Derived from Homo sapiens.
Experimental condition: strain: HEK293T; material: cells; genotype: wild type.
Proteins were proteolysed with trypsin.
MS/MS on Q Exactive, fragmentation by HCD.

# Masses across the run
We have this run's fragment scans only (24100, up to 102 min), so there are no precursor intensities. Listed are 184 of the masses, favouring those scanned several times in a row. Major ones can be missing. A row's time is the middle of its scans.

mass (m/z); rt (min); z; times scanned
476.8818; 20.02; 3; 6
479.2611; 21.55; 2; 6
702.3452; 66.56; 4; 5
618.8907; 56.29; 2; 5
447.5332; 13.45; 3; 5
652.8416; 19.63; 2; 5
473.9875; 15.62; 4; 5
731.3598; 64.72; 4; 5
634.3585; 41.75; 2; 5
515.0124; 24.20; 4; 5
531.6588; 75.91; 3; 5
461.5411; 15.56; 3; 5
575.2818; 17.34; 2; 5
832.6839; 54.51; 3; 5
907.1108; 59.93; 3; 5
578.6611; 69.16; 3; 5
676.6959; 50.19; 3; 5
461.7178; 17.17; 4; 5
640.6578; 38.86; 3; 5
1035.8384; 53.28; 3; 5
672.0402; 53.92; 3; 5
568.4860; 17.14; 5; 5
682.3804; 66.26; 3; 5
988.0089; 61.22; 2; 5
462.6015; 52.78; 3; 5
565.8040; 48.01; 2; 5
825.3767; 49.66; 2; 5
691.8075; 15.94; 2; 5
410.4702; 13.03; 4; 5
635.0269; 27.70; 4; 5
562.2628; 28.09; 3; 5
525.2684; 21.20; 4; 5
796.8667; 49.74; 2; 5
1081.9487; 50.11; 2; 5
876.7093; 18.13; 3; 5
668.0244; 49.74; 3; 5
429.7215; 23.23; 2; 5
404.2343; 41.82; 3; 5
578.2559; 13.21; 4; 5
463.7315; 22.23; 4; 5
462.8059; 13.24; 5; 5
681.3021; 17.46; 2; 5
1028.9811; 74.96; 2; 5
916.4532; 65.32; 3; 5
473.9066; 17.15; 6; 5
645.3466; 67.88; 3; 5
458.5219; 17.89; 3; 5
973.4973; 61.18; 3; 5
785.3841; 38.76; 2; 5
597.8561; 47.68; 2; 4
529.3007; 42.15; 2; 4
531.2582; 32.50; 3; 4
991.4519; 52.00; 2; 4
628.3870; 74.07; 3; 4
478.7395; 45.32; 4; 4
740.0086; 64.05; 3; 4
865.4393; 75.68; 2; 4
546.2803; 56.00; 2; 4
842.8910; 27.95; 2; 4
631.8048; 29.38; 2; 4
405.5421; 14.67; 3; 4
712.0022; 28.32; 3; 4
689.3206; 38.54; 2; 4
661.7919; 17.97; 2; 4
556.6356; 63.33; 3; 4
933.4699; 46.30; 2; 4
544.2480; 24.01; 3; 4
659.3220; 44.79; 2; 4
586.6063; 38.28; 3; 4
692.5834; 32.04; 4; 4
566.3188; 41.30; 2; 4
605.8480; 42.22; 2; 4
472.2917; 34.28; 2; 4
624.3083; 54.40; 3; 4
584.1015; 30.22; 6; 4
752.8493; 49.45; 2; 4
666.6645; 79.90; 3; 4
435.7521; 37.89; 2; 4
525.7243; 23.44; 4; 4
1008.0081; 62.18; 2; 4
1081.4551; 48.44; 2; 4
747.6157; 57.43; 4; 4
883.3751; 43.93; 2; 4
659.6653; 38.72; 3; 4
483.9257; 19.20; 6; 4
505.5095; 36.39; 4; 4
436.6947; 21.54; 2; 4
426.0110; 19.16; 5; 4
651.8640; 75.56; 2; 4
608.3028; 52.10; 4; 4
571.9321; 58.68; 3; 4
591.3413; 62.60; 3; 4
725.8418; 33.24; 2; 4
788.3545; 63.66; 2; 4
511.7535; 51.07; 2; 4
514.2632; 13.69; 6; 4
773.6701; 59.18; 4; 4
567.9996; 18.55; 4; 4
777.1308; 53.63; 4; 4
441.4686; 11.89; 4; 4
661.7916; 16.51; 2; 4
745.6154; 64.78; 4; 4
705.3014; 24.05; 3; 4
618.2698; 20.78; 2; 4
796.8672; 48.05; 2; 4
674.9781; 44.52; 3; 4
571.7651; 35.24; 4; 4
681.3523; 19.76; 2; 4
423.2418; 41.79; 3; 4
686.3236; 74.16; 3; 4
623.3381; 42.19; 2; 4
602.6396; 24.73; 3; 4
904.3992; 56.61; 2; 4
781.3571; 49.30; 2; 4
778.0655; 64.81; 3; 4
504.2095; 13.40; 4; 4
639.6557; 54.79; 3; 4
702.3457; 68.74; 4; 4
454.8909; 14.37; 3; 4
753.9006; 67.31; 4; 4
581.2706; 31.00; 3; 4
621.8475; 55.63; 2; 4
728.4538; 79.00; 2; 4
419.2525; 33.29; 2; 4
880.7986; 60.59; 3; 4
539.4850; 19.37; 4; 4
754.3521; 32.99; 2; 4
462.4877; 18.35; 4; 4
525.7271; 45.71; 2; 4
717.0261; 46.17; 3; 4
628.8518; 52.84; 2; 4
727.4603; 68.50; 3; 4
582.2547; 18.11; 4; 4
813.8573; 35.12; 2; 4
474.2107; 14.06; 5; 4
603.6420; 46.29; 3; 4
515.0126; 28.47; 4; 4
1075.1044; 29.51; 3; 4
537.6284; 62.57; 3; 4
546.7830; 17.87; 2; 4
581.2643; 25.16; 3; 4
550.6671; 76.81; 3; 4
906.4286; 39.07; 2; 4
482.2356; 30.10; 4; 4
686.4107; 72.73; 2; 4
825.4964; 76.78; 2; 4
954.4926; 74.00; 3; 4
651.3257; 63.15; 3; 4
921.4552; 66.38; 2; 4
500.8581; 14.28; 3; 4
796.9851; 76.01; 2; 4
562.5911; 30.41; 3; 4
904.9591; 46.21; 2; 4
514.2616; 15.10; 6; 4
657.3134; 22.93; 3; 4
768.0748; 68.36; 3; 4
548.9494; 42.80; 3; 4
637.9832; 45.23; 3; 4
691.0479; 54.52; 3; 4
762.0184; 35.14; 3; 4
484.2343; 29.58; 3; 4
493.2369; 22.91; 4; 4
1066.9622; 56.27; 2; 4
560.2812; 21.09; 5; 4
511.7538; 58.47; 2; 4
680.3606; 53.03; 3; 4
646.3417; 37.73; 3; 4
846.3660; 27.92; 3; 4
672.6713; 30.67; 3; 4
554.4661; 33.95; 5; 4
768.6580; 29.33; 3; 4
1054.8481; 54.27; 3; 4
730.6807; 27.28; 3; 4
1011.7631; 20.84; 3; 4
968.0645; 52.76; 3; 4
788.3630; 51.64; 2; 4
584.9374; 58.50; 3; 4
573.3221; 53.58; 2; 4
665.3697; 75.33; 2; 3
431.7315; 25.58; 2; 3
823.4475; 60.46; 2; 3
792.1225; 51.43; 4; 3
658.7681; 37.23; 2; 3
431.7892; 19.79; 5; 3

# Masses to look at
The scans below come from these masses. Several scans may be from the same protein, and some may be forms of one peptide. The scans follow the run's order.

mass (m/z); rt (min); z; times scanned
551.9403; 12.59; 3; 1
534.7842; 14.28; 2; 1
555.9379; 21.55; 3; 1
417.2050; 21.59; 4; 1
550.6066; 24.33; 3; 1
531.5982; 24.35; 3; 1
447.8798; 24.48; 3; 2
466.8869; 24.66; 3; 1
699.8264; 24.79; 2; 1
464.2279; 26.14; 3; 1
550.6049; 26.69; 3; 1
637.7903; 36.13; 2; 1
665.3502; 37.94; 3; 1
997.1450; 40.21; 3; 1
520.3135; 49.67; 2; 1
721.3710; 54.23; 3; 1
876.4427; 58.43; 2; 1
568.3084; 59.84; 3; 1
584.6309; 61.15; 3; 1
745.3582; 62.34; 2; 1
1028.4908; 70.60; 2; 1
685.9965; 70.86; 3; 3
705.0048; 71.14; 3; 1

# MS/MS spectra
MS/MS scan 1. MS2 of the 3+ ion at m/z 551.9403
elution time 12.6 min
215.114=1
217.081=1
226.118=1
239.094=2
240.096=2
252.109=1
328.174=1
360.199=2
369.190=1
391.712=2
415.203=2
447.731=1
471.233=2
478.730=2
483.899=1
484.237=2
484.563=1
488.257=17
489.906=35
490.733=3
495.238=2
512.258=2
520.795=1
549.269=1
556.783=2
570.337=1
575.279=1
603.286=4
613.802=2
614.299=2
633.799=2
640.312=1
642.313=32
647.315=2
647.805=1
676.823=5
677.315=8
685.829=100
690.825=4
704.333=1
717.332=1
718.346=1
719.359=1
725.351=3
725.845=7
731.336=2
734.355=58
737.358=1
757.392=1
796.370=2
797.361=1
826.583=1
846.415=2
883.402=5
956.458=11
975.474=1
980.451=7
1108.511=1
Proposed sequence: SVPSGNRPQQDQQGR, probability 99%
Matched peaks: 215.11 is y2-NH3, 226.12 is internal PQ, 328.17 is internal GNR, 360.20 is y3, 415.20 is internal SGNR, 471.23 is y4-NH3, 478.73 is y8²⁺, 488.26 is y4, 489.91 is y13³⁺, 512.26 is internal PSGNR, 556.78 is y9²⁺, 603.29 is y5, 613.80 is y10²⁺, 614.30 is y10²⁺+i, 633.80 is y11-NH3²⁺, 642.31 is y11²⁺, 647.81 is b12²⁺, 676.82 is y12-H2O²⁺, 677.32 is y12-NH3²⁺, 685.83 is y12²⁺, 725.35 is y13-H2O²⁺, 725.85 is y13-NH3²⁺, 731.34 is y6, 734.36 is y13²⁺, 956.46 is y8

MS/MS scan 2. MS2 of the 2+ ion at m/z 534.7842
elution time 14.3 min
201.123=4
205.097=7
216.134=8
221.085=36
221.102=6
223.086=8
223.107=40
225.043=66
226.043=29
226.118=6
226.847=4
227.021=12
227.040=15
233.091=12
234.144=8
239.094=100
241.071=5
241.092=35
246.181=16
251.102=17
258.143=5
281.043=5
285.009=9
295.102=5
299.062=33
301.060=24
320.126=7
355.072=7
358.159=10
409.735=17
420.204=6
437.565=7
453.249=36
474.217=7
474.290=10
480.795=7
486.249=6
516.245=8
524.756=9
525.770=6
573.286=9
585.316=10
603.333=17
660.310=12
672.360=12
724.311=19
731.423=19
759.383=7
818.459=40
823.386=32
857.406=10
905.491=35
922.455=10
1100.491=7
Proposed sequence: YSSKEEVVK, probability 99%
Matched peaks: 223.11 is a2, 233.09 is b2-H2O, 246.18 is y2, 251.10 is b2, 320.13 is b3-H2O, 358.16 is internal EEV, 409.74 is y7²⁺, 453.25 is y8²⁺, 474.22 is internal SKEE, 474.29 is y4, 525.77 is precursor-H2O²⁺, 585.32 is y5-H2O, 603.33 is y5, 724.31 is b6, 731.42 is y6, 818.46 is y7, 823.39 is b7, 905.49 is y8, 922.46 is b8

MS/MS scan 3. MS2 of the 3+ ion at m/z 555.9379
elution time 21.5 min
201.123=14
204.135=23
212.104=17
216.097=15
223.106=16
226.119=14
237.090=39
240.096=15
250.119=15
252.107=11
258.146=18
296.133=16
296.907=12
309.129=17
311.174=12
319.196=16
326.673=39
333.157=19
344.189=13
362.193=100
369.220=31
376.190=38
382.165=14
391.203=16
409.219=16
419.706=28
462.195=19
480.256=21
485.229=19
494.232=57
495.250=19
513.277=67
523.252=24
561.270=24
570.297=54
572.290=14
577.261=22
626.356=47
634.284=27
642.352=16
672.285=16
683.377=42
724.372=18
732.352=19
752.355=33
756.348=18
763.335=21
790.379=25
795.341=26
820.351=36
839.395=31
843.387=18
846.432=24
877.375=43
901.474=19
Proposed sequence: M[+15.9949]KETAENYLGH[+57.0215]TAK, probability 30% / M[+15.9949]K[+57.0215]ETAENYLGHTAK, probability 20% / [+57.0215]-M[+15.9949]KETAENYLGHTAK, probability 15%
Matched peaks, assuming the first: 201.12 is y2-NH3, 319.20 is y3, 513.28 is y4, 570.30 is y5, 577.26 is b5, 683.38 is y6, 756.35 is b7-CH4SO, 820.35 is b7, 846.43 is y7

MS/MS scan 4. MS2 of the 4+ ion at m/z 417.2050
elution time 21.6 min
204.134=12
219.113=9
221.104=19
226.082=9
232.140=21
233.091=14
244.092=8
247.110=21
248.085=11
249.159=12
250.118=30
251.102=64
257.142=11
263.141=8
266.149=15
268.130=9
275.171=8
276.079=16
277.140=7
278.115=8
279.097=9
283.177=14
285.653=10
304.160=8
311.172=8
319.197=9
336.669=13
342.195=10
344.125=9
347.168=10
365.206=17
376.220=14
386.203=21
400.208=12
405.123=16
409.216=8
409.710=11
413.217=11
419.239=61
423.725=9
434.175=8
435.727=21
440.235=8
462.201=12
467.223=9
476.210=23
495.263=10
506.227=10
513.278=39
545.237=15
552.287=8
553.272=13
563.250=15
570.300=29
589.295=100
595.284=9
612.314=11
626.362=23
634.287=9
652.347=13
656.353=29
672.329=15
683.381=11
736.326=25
Proposed sequence: unknown

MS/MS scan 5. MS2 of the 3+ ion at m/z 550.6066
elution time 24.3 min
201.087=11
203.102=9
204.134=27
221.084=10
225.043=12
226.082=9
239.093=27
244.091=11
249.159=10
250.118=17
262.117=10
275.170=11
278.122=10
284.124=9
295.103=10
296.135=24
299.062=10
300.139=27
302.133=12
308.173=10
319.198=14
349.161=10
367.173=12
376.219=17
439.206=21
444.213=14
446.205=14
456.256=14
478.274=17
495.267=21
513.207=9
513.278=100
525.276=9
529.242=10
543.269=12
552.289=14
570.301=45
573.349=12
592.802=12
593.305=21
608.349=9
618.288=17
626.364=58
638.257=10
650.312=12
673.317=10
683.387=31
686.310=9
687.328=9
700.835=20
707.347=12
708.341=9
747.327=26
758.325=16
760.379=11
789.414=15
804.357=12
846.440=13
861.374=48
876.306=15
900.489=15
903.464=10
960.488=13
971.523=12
Proposed sequence: [+57.0215]-MKETAENYLGHTAK, probability 60% / MK[+57.0215]ETAENYLGHTAK, probability 5%
Matched peaks, assuming the first: 278.12 is internal GHT-H2O, 284.12 is internal ETA-H2O, 296.14 is internal GHT, 300.14 is b2-NH3, 302.13 is internal ETA, 308.17 is internal LGH, 319.20 is y3, 367.17 is internal GHTA, 446.21 is b3, 456.26 is y4, 495.27 is y5-H2O, 513.28 is y5, 529.24 is b4-H2O, 543.27 is y10-H2O²⁺, 608.35 is y6-H2O, 618.29 is b5, 626.36 is y6, 747.33 is b6, 789.41 is y7, 861.37 is b7, 903.46 is y8

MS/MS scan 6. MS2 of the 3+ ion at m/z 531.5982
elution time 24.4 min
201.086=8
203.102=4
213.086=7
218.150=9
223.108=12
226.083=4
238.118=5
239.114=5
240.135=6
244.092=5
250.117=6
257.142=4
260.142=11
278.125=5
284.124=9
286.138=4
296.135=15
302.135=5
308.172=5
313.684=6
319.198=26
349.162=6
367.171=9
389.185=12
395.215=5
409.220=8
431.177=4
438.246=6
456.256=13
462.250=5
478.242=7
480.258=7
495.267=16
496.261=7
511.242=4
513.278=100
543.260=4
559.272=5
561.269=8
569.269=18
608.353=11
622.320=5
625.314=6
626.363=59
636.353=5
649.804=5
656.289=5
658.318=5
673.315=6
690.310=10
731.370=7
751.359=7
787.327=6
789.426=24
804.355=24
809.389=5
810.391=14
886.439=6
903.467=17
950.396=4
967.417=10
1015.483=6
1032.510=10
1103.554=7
Proposed sequence: MKETAENYLGHTAK, probability 99%
Matched peaks: 201.09 is internal AE, 218.15 is y2, 226.08 is internal EN-H2O, 239.11 is internal HT, 244.09 is internal EN, 257.14 is y5²⁺, 260.14 is b2, 278.13 is internal GHT-H2O, 284.12 is internal ETA-H2O, 296.14 is internal GHT, 302.14 is internal ETA, 308.17 is internal LGH, 313.68 is y6²⁺, 319.20 is y3, 367.17 is internal GHTA, 389.19 is b3, 395.22 is y7²⁺, 409.22 is internal LGHT, 431.18 is internal ETAE, 438.25 is y4-H2O, 456.26 is y4, 495.27 is y5-H2O, 513.28 is y5, 543.26 is b5-H2O, 561.27 is b5, 569.27 is b10²⁺, 608.35 is y6-H2O, 626.36 is y6, 658.32 is y12-H2O²⁺, 690.31 is b6, 731.37 is y13²⁺, 787.33 is b7-NH3, 789.43 is y7, 804.36 is b7, 886.44 is y8-NH3, 903.47 is y8, 950.40 is b8-NH3, 967.42 is b8, 1015.48 is y9-NH3, 1032.51 is y9, 1103.55 is y10

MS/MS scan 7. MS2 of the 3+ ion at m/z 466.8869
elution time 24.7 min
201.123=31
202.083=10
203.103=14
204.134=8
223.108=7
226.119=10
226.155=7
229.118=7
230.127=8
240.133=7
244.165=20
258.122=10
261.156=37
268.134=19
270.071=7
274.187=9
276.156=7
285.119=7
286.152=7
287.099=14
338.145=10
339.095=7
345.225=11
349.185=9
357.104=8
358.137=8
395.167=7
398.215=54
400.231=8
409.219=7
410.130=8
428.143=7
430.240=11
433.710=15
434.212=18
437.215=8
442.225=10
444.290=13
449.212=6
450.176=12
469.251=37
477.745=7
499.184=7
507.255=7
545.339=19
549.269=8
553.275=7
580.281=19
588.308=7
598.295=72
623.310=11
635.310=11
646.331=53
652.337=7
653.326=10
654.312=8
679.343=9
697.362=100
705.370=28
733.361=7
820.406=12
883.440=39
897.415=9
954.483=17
Proposed sequence: ASNGDAWVEAH[+57.0215]GK, probability 50% / ASNGDAWVEAHGK[+57.0215], probability 25%
Matched peaks, assuming the first: 201.12 is internal VE-CO, 202.08 is internal SN, 204.13 is y2, 229.12 is internal VE, 230.13 is internal AW-CO, 258.12 is internal AW, 287.10 is internal NGD, 349.19 is y6²⁺, 358.14 is internal NGDA, 395.17 is internal EAH[+57.0215], 398.22 is y3, 428.14 is b5-NH3, 433.71 is y7-NH3²⁺, 442.23 is y7²⁺, 469.25 is y4, 477.75 is y8²⁺, 580.28 is y5-H2O, 598.30 is y5, 697.36 is y6, 883.44 is y7, 954.48 is y8

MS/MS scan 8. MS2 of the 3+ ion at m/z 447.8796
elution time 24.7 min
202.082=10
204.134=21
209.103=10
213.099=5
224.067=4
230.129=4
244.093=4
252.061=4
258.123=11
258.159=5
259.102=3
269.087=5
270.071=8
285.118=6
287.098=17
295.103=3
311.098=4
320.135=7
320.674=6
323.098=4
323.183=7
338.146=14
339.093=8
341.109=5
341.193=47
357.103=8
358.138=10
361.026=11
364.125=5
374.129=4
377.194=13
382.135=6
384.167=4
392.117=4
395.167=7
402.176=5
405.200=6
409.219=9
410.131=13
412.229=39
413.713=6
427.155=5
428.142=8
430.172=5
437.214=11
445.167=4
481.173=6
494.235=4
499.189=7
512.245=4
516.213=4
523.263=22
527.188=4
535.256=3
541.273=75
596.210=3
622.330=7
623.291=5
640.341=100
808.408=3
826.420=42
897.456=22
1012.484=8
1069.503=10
Proposed sequence: ASNGDAWVEAHGK, probability 99%
Matched peaks: 202.08 is internal SN, 204.13 is y2, 209.10 is internal AH, 230.13 is internal AW-CO, 244.09 is internal GDA, 258.12 is internal AW, 259.10 is internal SNG, 287.10 is internal NGD, 320.14 is internal EAH-H2O, 320.67 is y6²⁺, 323.18 is y3-H2O, 338.15 is internal EAH, 341.19 is y3, 358.14 is internal NGDA, 374.13 is internal SNGD, 395.17 is internal EAHG, 405.20 is y7-NH3²⁺, 412.23 is y4, 413.71 is y7²⁺, 427.16 is b5-H2O, 428.14 is b5-NH3, 430.17 is internal GDAW, 437.21 is internal VEAH, 445.17 is b5, 523.26 is y5-H2O, 535.26 is y10²⁺, 541.27 is y5, 622.33 is y6-H2O, 640.34 is y6, 808.41 is y7-H2O, 826.42 is y7, 897.46 is y8, 1012.48 is y9, 1069.50 is y10

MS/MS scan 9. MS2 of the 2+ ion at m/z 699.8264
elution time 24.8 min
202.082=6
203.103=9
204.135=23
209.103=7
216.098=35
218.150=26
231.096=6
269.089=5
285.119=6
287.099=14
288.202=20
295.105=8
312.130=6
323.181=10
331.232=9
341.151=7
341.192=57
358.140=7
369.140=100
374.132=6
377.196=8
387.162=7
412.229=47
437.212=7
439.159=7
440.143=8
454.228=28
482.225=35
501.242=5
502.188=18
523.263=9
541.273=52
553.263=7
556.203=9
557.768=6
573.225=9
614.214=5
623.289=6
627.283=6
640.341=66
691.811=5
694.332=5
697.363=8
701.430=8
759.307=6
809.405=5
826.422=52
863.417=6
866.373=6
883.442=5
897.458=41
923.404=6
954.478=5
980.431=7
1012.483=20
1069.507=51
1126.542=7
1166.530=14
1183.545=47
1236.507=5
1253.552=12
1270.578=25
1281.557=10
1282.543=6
Against scan 8, this peptide measures about 57.02 Da heavier. Shared peaks include that scan's y3, y4, y5, y6, y7, y8, y9 and y10. Moved by the same mass: that scan's b5 to 502.19.
Proposed sequence: [+57.0215]-ASNGDAWVEAHGK, probability 90%
Matched peaks: 202.08 is internal SN, 204.14 is y2, 209.10 is internal AH, 216.10 is b2, 287.10 is internal NGD, 312.13 is b3-H2O, 323.18 is y3-H2O, 341.19 is y3, 374.13 is internal SNGD, 387.16 is b4, 412.23 is y4, 437.21 is internal VEAH, 502.19 is b5, 523.26 is y5-H2O, 541.27 is y5, 556.20 is b6-NH3, 573.23 is b6, 627.28 is y12-NH3²⁺, 640.34 is y6, 759.31 is b7, 826.42 is y7, 897.46 is y8, 1012.48 is y9, 1069.51 is y10, 1166.53 is y11-NH3, 1183.55 is y11, 1253.55 is y12-NH3, 1270.58 is y12

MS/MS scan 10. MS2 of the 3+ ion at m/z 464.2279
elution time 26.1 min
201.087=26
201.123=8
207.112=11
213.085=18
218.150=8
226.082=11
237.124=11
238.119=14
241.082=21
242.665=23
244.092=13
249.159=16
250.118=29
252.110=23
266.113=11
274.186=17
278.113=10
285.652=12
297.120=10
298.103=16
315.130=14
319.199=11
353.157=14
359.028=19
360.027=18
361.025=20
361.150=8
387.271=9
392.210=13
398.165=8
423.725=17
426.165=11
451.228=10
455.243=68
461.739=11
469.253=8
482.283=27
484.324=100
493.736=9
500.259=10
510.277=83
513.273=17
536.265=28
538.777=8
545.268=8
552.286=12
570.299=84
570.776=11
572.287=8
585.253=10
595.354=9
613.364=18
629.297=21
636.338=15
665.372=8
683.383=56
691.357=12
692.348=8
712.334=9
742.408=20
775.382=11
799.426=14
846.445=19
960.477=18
Proposed sequence: ETAENYLGH[+57.0215]TAK, probability 90%
Matched peaks: 201.12 is y2-NH3, 213.09 is b2-H2O, 218.15 is y2, 285.65 is y5²⁺, 297.12 is internal AEN-H2O, 315.13 is internal AEN, 319.20 is y3, 353.16 is internal GH[+57.0215]T, 423.73 is y7²⁺, 513.27 is y4, 536.27 is y9-H2O²⁺, 545.27 is y9²⁺, 552.29 is y5-H2O, 570.30 is y5, 665.37 is y6-H2O, 683.38 is y6, 846.45 is y7, 960.48 is y8

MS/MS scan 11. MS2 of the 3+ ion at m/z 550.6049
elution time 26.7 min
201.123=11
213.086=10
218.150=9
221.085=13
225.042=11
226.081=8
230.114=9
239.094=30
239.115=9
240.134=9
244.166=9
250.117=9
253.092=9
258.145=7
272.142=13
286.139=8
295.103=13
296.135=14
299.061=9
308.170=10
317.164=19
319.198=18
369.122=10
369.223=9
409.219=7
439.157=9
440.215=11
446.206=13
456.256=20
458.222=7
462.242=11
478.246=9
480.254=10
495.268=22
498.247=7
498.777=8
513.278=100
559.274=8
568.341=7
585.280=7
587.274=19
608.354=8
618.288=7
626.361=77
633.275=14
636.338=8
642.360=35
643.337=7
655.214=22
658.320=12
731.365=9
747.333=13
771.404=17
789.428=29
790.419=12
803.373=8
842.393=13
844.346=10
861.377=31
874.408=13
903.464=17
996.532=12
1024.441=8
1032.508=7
Relative to scan 6, this peptide measures about 57.02 Da heavier. Shared peaks include that scan's y3, y4, y5, y6, y7, y8, y9 and y13²⁺. Moved by the same mass: that scan's b2 to 317.16, b3 to 446.21, b5 to 618.29, b6 to 747.33, b7 to 861.38.
Proposed sequence: [+57.0215]-MKETAENYLGHTAK, probability 75% / M[+57.0215]KETAENYLGHTAK, probability 10%
Matched peaks, assuming the first: 201.12 is y2-NH3, 218.15 is y2, 239.12 is internal HT, 240.13 is internal KE-H2O, 258.15 is internal KE, 296.14 is internal GHT, 308.17 is internal LGH, 317.16 is b2, 319.20 is y3, 409.22 is internal LGHT, 446.21 is b3, 456.26 is y4, 495.27 is y5-H2O, 513.28 is y5, 608.35 is y6-H2O, 618.29 is b5, 626.36 is y6, 658.32 is y12-H2O²⁺, 731.37 is y13²⁺, 747.33 is b6, 789.43 is y7, 844.35 is b7-NH3, 861.38 is b7, 903.46 is y8, 1024.44 is b8, 1032.51 is y9

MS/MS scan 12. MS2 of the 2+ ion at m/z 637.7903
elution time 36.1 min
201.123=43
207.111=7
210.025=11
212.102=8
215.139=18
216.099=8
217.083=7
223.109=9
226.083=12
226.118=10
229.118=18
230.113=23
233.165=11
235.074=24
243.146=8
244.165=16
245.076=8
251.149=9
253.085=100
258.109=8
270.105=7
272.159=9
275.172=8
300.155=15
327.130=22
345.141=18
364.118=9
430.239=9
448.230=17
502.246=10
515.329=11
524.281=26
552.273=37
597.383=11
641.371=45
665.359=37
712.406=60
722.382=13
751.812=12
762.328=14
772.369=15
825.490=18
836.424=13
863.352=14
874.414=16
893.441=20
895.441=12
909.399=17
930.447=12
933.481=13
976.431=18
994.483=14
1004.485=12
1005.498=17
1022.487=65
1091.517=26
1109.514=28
Proposed sequence: LSVDHLGGGGESM[+15.9949], probability 99%
Matched peaks: 201.12 is b2, 235.07 is y2-H2O, 253.09 is y2, 364.12 is y3-H2O, 524.28 is a5, 552.27 is b5, 665.36 is b6, 722.38 is b7, 836.42 is b9, 893.44 is b10, 1004.49 is b11-H2O, 1022.49 is b11, 1091.52 is b12-H2O, 1109.51 is b12

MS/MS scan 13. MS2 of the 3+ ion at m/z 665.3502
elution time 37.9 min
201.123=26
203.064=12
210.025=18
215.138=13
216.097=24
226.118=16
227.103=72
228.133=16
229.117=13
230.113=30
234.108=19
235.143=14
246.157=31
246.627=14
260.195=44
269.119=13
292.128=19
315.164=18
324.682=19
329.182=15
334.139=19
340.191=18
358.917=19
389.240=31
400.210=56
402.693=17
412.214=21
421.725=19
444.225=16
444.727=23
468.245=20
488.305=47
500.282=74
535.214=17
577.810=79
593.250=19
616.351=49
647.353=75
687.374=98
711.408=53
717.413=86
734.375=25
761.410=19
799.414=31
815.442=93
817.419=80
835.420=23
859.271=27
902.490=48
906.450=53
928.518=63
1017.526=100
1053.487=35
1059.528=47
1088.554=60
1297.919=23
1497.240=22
Proposed sequence: [+57.0215]-KSQVFSTAADGQTQVEIK, probability 65% / K[+57.0215]SQVFSTAADGQTQVEIK, probability 5%
Matched peaks, assuming the first: 260.20 is y2, 315.16 is internal SQV, 329.18 is internal TQV, 389.24 is y3, 444.73 is b8-H2O²⁺, 488.31 is y4, 500.28 is b4, 647.35 is b5, 717.41 is y6, 734.38 is b6, 817.42 is b7-H2O, 835.42 is b7, 902.49 is y8, 906.45 is b8, 1017.53 is y9, 1088.55 is y10

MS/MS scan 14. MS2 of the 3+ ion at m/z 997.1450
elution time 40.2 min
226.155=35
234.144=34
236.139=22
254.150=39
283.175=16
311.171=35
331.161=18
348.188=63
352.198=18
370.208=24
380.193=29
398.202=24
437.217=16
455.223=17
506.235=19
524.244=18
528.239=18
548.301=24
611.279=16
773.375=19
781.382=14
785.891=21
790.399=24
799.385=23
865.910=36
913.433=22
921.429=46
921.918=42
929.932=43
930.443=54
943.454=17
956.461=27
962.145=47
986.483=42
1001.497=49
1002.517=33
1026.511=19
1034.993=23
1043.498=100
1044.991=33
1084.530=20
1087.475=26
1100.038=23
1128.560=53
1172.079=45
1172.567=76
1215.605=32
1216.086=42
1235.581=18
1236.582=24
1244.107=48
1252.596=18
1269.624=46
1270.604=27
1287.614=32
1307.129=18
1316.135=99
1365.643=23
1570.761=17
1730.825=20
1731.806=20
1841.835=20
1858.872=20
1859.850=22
Proposed sequence: not identified

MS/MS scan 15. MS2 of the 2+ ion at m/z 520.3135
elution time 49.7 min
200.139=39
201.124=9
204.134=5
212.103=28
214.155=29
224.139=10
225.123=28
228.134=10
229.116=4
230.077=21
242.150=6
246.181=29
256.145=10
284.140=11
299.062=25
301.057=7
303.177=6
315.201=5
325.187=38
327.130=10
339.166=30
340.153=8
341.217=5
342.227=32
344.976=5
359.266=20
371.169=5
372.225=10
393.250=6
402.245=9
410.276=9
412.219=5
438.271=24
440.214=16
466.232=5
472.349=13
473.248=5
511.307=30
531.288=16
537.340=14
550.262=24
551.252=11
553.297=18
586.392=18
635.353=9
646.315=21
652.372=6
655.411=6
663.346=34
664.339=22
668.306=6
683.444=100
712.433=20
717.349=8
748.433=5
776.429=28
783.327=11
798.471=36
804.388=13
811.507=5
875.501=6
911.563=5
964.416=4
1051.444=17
Proposed sequence: QLDPNLLVK, probability 99%
Matched peaks: 200.14 is internal NL-CO, 201.12 is internal LD-CO, 212.10 is internal PN, 214.16 is a2, 224.14 is b2-H2O, 225.12 is b2-NH3, 228.13 is internal NL, 229.12 is internal LD, 242.15 is b2, 246.18 is y2, 325.19 is internal PNL, 327.13 is internal DPN, 339.17 is b3-H2O, 340.15 is b3-NH3, 341.22 is internal NLL, 342.23 is y6²⁺, 359.27 is y3, 438.27 is internal PNLL, 440.21 is internal LDPN, 472.35 is y4, 511.31 is precursor-H2O²⁺, 537.34 is internal PNLLV, 550.26 is b5-H2O, 586.39 is y5, 663.35 is b6-H2O, 683.44 is y6, 776.43 is b7-H2O, 798.47 is y7, 875.50 is b8-H2O, 911.56 is y8

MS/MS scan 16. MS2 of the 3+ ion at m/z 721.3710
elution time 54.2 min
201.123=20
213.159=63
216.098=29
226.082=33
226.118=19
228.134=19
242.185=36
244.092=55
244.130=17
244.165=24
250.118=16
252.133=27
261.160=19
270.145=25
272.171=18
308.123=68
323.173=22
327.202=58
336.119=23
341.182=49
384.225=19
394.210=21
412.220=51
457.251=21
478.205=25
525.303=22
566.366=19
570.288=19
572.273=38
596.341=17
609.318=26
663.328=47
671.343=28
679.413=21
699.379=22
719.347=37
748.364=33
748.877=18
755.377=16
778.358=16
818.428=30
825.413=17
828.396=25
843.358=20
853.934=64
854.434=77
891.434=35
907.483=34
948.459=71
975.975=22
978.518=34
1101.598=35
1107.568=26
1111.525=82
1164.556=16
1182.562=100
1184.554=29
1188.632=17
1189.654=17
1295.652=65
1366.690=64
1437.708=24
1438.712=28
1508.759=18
Proposed sequence: VINEPTAAALAYGLDK[+57.0215]SEDK, probability 45% / VINEPTAAALAYGLDKSE[+57.0215]DK, probability 20% / VINEPTAAALAYGLDKSED[+57.0215]K, probability 5%
Matched peaks, assuming the first: 213.16 is b2, 244.13 is y2-H2O, 252.13 is internal PTA-H2O, 270.15 is internal PTA, 327.20 is b3, 341.18 is internal PTAA, 412.22 is internal PTAAA, 525.30 is internal PTAAAL, 663.33 is y5, 778.36 is y6, 853.93 is y16²⁺, 854.43 is y16²⁺+i, 891.43 is y7, 948.46 is y8, 1111.53 is y9, 1164.56 is y10-H2O, 1182.56 is y10, 1295.65 is y11, 1366.69 is y12, 1437.71 is y13, 1438.71 is y13+i, 1508.76 is y14

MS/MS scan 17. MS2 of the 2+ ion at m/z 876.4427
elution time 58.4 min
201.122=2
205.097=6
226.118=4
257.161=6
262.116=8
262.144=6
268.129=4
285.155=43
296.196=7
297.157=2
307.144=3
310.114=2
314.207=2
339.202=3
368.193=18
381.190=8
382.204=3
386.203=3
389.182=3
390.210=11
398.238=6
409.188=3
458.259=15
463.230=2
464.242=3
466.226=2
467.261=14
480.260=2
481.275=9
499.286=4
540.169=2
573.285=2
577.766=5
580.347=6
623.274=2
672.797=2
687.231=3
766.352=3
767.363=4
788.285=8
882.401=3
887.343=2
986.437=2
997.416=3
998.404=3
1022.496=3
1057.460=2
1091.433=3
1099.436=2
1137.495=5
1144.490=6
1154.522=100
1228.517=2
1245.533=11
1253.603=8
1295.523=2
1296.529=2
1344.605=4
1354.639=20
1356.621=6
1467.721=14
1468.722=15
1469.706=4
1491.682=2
Proposed sequence: NAVITVPAYFND[+57.0215]SQR, probability 55%
Matched peaks: 201.12 is internal TV, 257.16 is a3, 268.13 is b3-NH3, 285.16 is b3, 296.20 is internal VIT-H2O, 314.21 is internal VIT, 390.21 is y3, 398.24 is b4, 481.28 is b5-H2O, 499.29 is b5, 577.77 is y9²⁺, 580.35 is b6-H2O, 986.44 is y7, 1057.46 is y8, 1137.50 is y9-NH3, 1154.52 is y9, 1253.60 is y10, 1354.64 is y11, 1467.72 is y12, 1468.72 is y12+i

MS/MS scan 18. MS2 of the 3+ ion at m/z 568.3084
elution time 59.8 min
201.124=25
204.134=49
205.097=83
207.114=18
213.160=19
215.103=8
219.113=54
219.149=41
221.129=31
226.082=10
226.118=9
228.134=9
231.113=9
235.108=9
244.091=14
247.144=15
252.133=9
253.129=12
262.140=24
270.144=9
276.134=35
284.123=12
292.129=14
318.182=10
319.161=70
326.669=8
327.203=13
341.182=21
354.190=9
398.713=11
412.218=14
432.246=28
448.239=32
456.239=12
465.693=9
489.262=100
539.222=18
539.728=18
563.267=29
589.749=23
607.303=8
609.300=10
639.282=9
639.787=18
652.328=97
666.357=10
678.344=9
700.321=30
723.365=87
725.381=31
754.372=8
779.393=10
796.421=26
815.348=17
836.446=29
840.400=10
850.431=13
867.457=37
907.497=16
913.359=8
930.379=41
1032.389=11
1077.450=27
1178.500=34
Proposed sequence: VINEPTAAALAYGLD[+57.0215]K, probability 45% / VINEPTAAALAYGLDK[+57.0215], probability 30%
Matched peaks, assuming the first: 213.16 is b2, 252.13 is internal PTA-H2O, 270.14 is internal PTA, 292.13 is internal AYG, 319.16 is y2, 326.67 is y5²⁺, 327.20 is b3, 341.18 is internal PTAA, 412.22 is internal PTAAA, 432.25 is y3, 456.24 is b4, 489.26 is y4, 652.33 is y5, 723.37 is y6, 725.38 is b7, 779.39 is b8-NH3, 796.42 is b8, 836.45 is y7, 850.43 is b9-NH3, 867.46 is b9, 907.50 is y8

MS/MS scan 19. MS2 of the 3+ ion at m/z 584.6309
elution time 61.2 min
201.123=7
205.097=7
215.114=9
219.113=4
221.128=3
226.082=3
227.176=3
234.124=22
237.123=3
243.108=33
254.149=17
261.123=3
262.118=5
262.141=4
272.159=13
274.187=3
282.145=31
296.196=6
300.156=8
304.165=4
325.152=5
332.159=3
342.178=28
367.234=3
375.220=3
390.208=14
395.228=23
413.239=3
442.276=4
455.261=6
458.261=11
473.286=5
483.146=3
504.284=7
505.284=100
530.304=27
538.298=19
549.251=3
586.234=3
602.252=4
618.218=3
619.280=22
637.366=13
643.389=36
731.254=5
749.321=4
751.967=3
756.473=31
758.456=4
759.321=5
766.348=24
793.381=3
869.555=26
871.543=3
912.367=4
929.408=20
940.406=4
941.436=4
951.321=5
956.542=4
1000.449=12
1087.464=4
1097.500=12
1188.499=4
Proposed sequence: [+57.0215]-NAVITVPAYFNDSQR, probability 70%
Matched peaks: 215.11 is a2, 226.08 is b2-NH3, 243.11 is b2, 325.15 is b3-NH3, 332.16 is internal PAY, 342.18 is b3, 390.21 is y3, 455.26 is b4, 538.30 is b5-H2O, 549.25 is y9²⁺, 602.25 is y5-NH3, 619.28 is y5, 637.37 is b6-H2O, 749.32 is y6-NH3, 766.35 is y6, 929.41 is y7, 1000.45 is y8, 1097.50 is y9

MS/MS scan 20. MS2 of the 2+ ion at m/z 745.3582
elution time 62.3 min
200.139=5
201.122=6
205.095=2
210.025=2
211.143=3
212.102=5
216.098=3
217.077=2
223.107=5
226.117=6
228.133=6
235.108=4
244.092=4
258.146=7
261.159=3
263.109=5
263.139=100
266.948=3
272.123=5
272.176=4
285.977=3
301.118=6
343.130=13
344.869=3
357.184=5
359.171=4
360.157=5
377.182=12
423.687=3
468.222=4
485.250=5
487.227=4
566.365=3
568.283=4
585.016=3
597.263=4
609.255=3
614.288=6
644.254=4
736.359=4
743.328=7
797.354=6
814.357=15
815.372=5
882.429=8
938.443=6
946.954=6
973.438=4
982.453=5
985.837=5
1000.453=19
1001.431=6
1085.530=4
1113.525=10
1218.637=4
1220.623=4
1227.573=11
Proposed sequence: GGNKQEEAWINPF, probability 99%
Matched peaks: 200.14 is internal IN-CO, 212.10 is internal NP, 228.13 is internal IN, 263.14 is y2, 357.18 is b4, 359.17 is y3-H2O, 360.16 is y3-NH3, 377.18 is y3, 468.22 is b5-NH3, 485.25 is b5, 597.26 is b6-NH3, 614.29 is b6, 736.36 is precursor-H2O²⁺, 743.33 is b7, 797.35 is b8-NH3, 814.36 is b8, 982.45 is b9-H2O, 1000.45 is b9, 1085.53 is a10, 1113.53 is b10, 1227.57 is b11

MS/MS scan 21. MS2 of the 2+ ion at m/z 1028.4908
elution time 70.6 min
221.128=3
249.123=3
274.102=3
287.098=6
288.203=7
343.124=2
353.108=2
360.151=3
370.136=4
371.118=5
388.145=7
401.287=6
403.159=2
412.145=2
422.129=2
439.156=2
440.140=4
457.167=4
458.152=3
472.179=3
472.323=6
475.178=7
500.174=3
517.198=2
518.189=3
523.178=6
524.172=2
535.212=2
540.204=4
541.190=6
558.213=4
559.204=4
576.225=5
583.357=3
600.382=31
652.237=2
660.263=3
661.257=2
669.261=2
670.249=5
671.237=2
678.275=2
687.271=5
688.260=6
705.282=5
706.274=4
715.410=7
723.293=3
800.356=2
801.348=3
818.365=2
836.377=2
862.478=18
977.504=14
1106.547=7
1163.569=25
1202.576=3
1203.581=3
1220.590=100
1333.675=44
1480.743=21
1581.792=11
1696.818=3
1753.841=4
Proposed sequence: STNGDTFLGGEDFDQALLR, probability 99%
Matched peaks: 221.13 is internal TF-CO, 249.12 is internal TF, 274.10 is internal GDT, 287.10 is internal NGD, 288.20 is y2, 343.12 is b4-NH3, 360.15 is b4, 388.15 is internal TNGD, 401.29 is y3, 457.17 is b5-H2O, 458.15 is b5-NH3, 472.32 is y4, 475.18 is b5, 558.21 is b6-H2O, 559.20 is b6-NH3, 576.23 is b6, 583.36 is y5-NH3, 600.38 is y5, 705.28 is b7-H2O, 706.27 is b7-NH3, 715.41 is y6, 723.29 is b7, 818.37 is b8-H2O, 836.38 is b8, 862.48 is y7, 977.50 is y8, 1106.55 is y9, 1163.57 is y10, 1202.58 is y11-H2O, 1203.58 is y11-H2O+i, 1220.59 is y11, 1333.68 is y12, 1480.74 is y13, 1581.79 is y14, 1696.82 is y15, 1753.84 is y16

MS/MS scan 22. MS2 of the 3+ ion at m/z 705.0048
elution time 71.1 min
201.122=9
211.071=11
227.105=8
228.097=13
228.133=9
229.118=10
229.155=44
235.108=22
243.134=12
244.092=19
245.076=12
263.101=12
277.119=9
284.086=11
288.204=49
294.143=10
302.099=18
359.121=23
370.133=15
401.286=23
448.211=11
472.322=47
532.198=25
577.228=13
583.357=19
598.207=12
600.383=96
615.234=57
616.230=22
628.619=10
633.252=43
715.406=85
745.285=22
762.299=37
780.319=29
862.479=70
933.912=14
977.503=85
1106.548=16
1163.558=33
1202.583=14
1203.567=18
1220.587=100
Compared with scan 21, this peptide measures about 57.03 Da heavier. Shared peaks include that scan's y4, y5, y6, y7, y8, y9, y10 and y11. Shifted by that mass: scan 21's b5 to 532.20, b6 to 633.25, b7 to 780.32.
Proposed sequence: [+57.0215]-STNGDTFLGGEDFDQALLR, probability 70%
Matched peaks: 228.10 is b2-H2O, 228.13 is internal LGG, 235.11 is internal DF-CO, 244.09 is internal DQ, 245.08 is internal ED, 263.10 is internal DF, 284.09 is internal GED-H2O, 288.20 is y2, 302.10 is internal GED, 359.12 is internal GGED, 401.29 is y3, 472.32 is y4, 532.20 is b5, 583.36 is y5-NH3, 600.38 is y5, 615.23 is b6-H2O, 616.23 is b6-NH3, 633.25 is b6, 715.41 is y6, 762.30 is b7-H2O, 780.32 is b7, 862.48 is y7, 977.50 is y8, 1106.55 is y9, 1163.56 is y10, 1202.58 is y11-H2O, 1203.57 is y11-NH3, 1220.59 is y11

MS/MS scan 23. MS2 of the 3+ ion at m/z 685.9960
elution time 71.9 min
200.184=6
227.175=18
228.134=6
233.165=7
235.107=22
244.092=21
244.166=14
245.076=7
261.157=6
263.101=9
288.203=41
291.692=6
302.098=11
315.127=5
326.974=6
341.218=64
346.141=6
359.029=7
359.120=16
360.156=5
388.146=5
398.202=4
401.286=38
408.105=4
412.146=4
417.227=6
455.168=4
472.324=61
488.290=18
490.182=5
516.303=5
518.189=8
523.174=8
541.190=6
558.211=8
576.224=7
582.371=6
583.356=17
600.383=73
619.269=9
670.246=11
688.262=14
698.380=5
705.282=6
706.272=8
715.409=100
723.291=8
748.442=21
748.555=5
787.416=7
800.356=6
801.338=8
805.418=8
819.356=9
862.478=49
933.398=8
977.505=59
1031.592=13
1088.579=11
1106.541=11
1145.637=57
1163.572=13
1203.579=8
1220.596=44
Same neutral mass as scan 21, in a different charge state. Shared peaks include that scan's y4, y5, y6, y7, y8, y9, y10 and y11.
Proposed sequence: STNGDTFLGGEDFDQALLR, probability 99%
Matched peaks: 227.18 is internal LL, 228.13 is internal LGG, 235.11 is internal DF-CO, 244.09 is internal DQ, 245.08 is internal ED, 263.10 is internal DF, 288.20 is y2, 302.10 is internal GED, 315.13 is internal DQA, 359.12 is internal GGED, 360.16 is b4, 388.15 is internal TNGD, 401.29 is y3, 472.32 is y4, 558.21 is b6-H2O, 576.22 is b6, 583.36 is y5-NH3, 600.38 is y5, 698.38 is y6-NH3, 705.28 is b7-H2O, 706.27 is b7-NH3, 715.41 is y6, 723.29 is b7, 819.36 is b8-NH3, 862.48 is y7, 933.40 is b10-NH3, 977.51 is y8, 1106.54 is y9, 1163.57 is y10, 1203.58 is y11-NH3, 1220.60 is y11

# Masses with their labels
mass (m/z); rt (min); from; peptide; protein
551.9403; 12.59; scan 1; SVPSGNRPQQDQQGR; TNRC6A
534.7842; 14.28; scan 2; YSSKEEVVK; TNRC6A
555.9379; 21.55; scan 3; M[+15.9949]KETAENYLGH[+57.0215]TAK (only a guess); HSPA9, if the peptide is right
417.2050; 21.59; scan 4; not assigned; -
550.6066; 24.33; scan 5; [+57.0215]-MKETAENYLGHTAK (uncertain); HSPA9, if the peptide is right
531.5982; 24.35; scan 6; MKETAENYLGHTAK; HSPA9
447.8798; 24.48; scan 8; ASNGDAWVEAHGK; HSPA9
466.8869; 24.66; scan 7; ASNGDAWVEAH[+57.0215]GK (only a guess); HSPA9, if the peptide is right
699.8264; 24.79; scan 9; [+57.0215]-ASNGDAWVEAHGK; HSPA9
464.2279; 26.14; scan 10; ETAENYLGH[+57.0215]TAK; HSPA9
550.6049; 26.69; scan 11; [+57.0215]-MKETAENYLGHTAK (site uncertain); HSPA9
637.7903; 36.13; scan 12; LSVDHLGGGGESM[+15.9949]; TNRC6A
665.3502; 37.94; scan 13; [+57.0215]-KSQVFSTAADGQTQVEIK (uncertain); HSPA9, if the peptide is right
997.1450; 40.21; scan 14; not assigned; -
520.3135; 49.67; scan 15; QLDPNLLVK; TNRC6A
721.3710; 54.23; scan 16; VINEPTAAALAYGLDK[+57.0215]SEDK (only a guess); HSPA9, if the peptide is right
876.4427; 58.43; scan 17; NAVITVPAYFND[+57.0215]SQR (uncertain); HSPA9 (or a close relative), if the peptide is right
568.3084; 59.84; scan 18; VINEPTAAALAYGLD[+57.0215]K (only a guess); HSPA9, if the peptide is right
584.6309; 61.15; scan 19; [+57.0215]-NAVITVPAYFNDSQR (uncertain); HSPA9 (or a close relative), if the peptide is right
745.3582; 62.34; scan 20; GGNKQEEAWINPF; TNRC6A
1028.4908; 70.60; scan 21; STNGDTFLGGEDFDQALLR; HSPA9
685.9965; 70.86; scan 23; STNGDTFLGGEDFDQALLR; HSPA9
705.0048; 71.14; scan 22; [+57.0215]-STNGDTFLGGEDFDQALLR (uncertain); HSPA9, if the peptide is right

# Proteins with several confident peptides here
- Scans 1, 2, 12, 15 and 20: 5 peptides of Trinucleotide repeat-containing gene 6A protein (TNRC6A, Q8NDV7). These scans cover residues 1192-1204, 1431-1445, 1459-1467, 1823-1831 and 1950-1962 of its 1962 residues.
- Scans 6, 8, 9, 10, 11, 21 and 23: 4 peptides of Stress-70 protein, mitochondrial (HSPA9, P38646). These scans cover residues 147-159, 174-187 and 266-284 of its 679 residues. Scans 3, 5, 7, 13, 16, 17, 18, 19 and 22 may belong here too.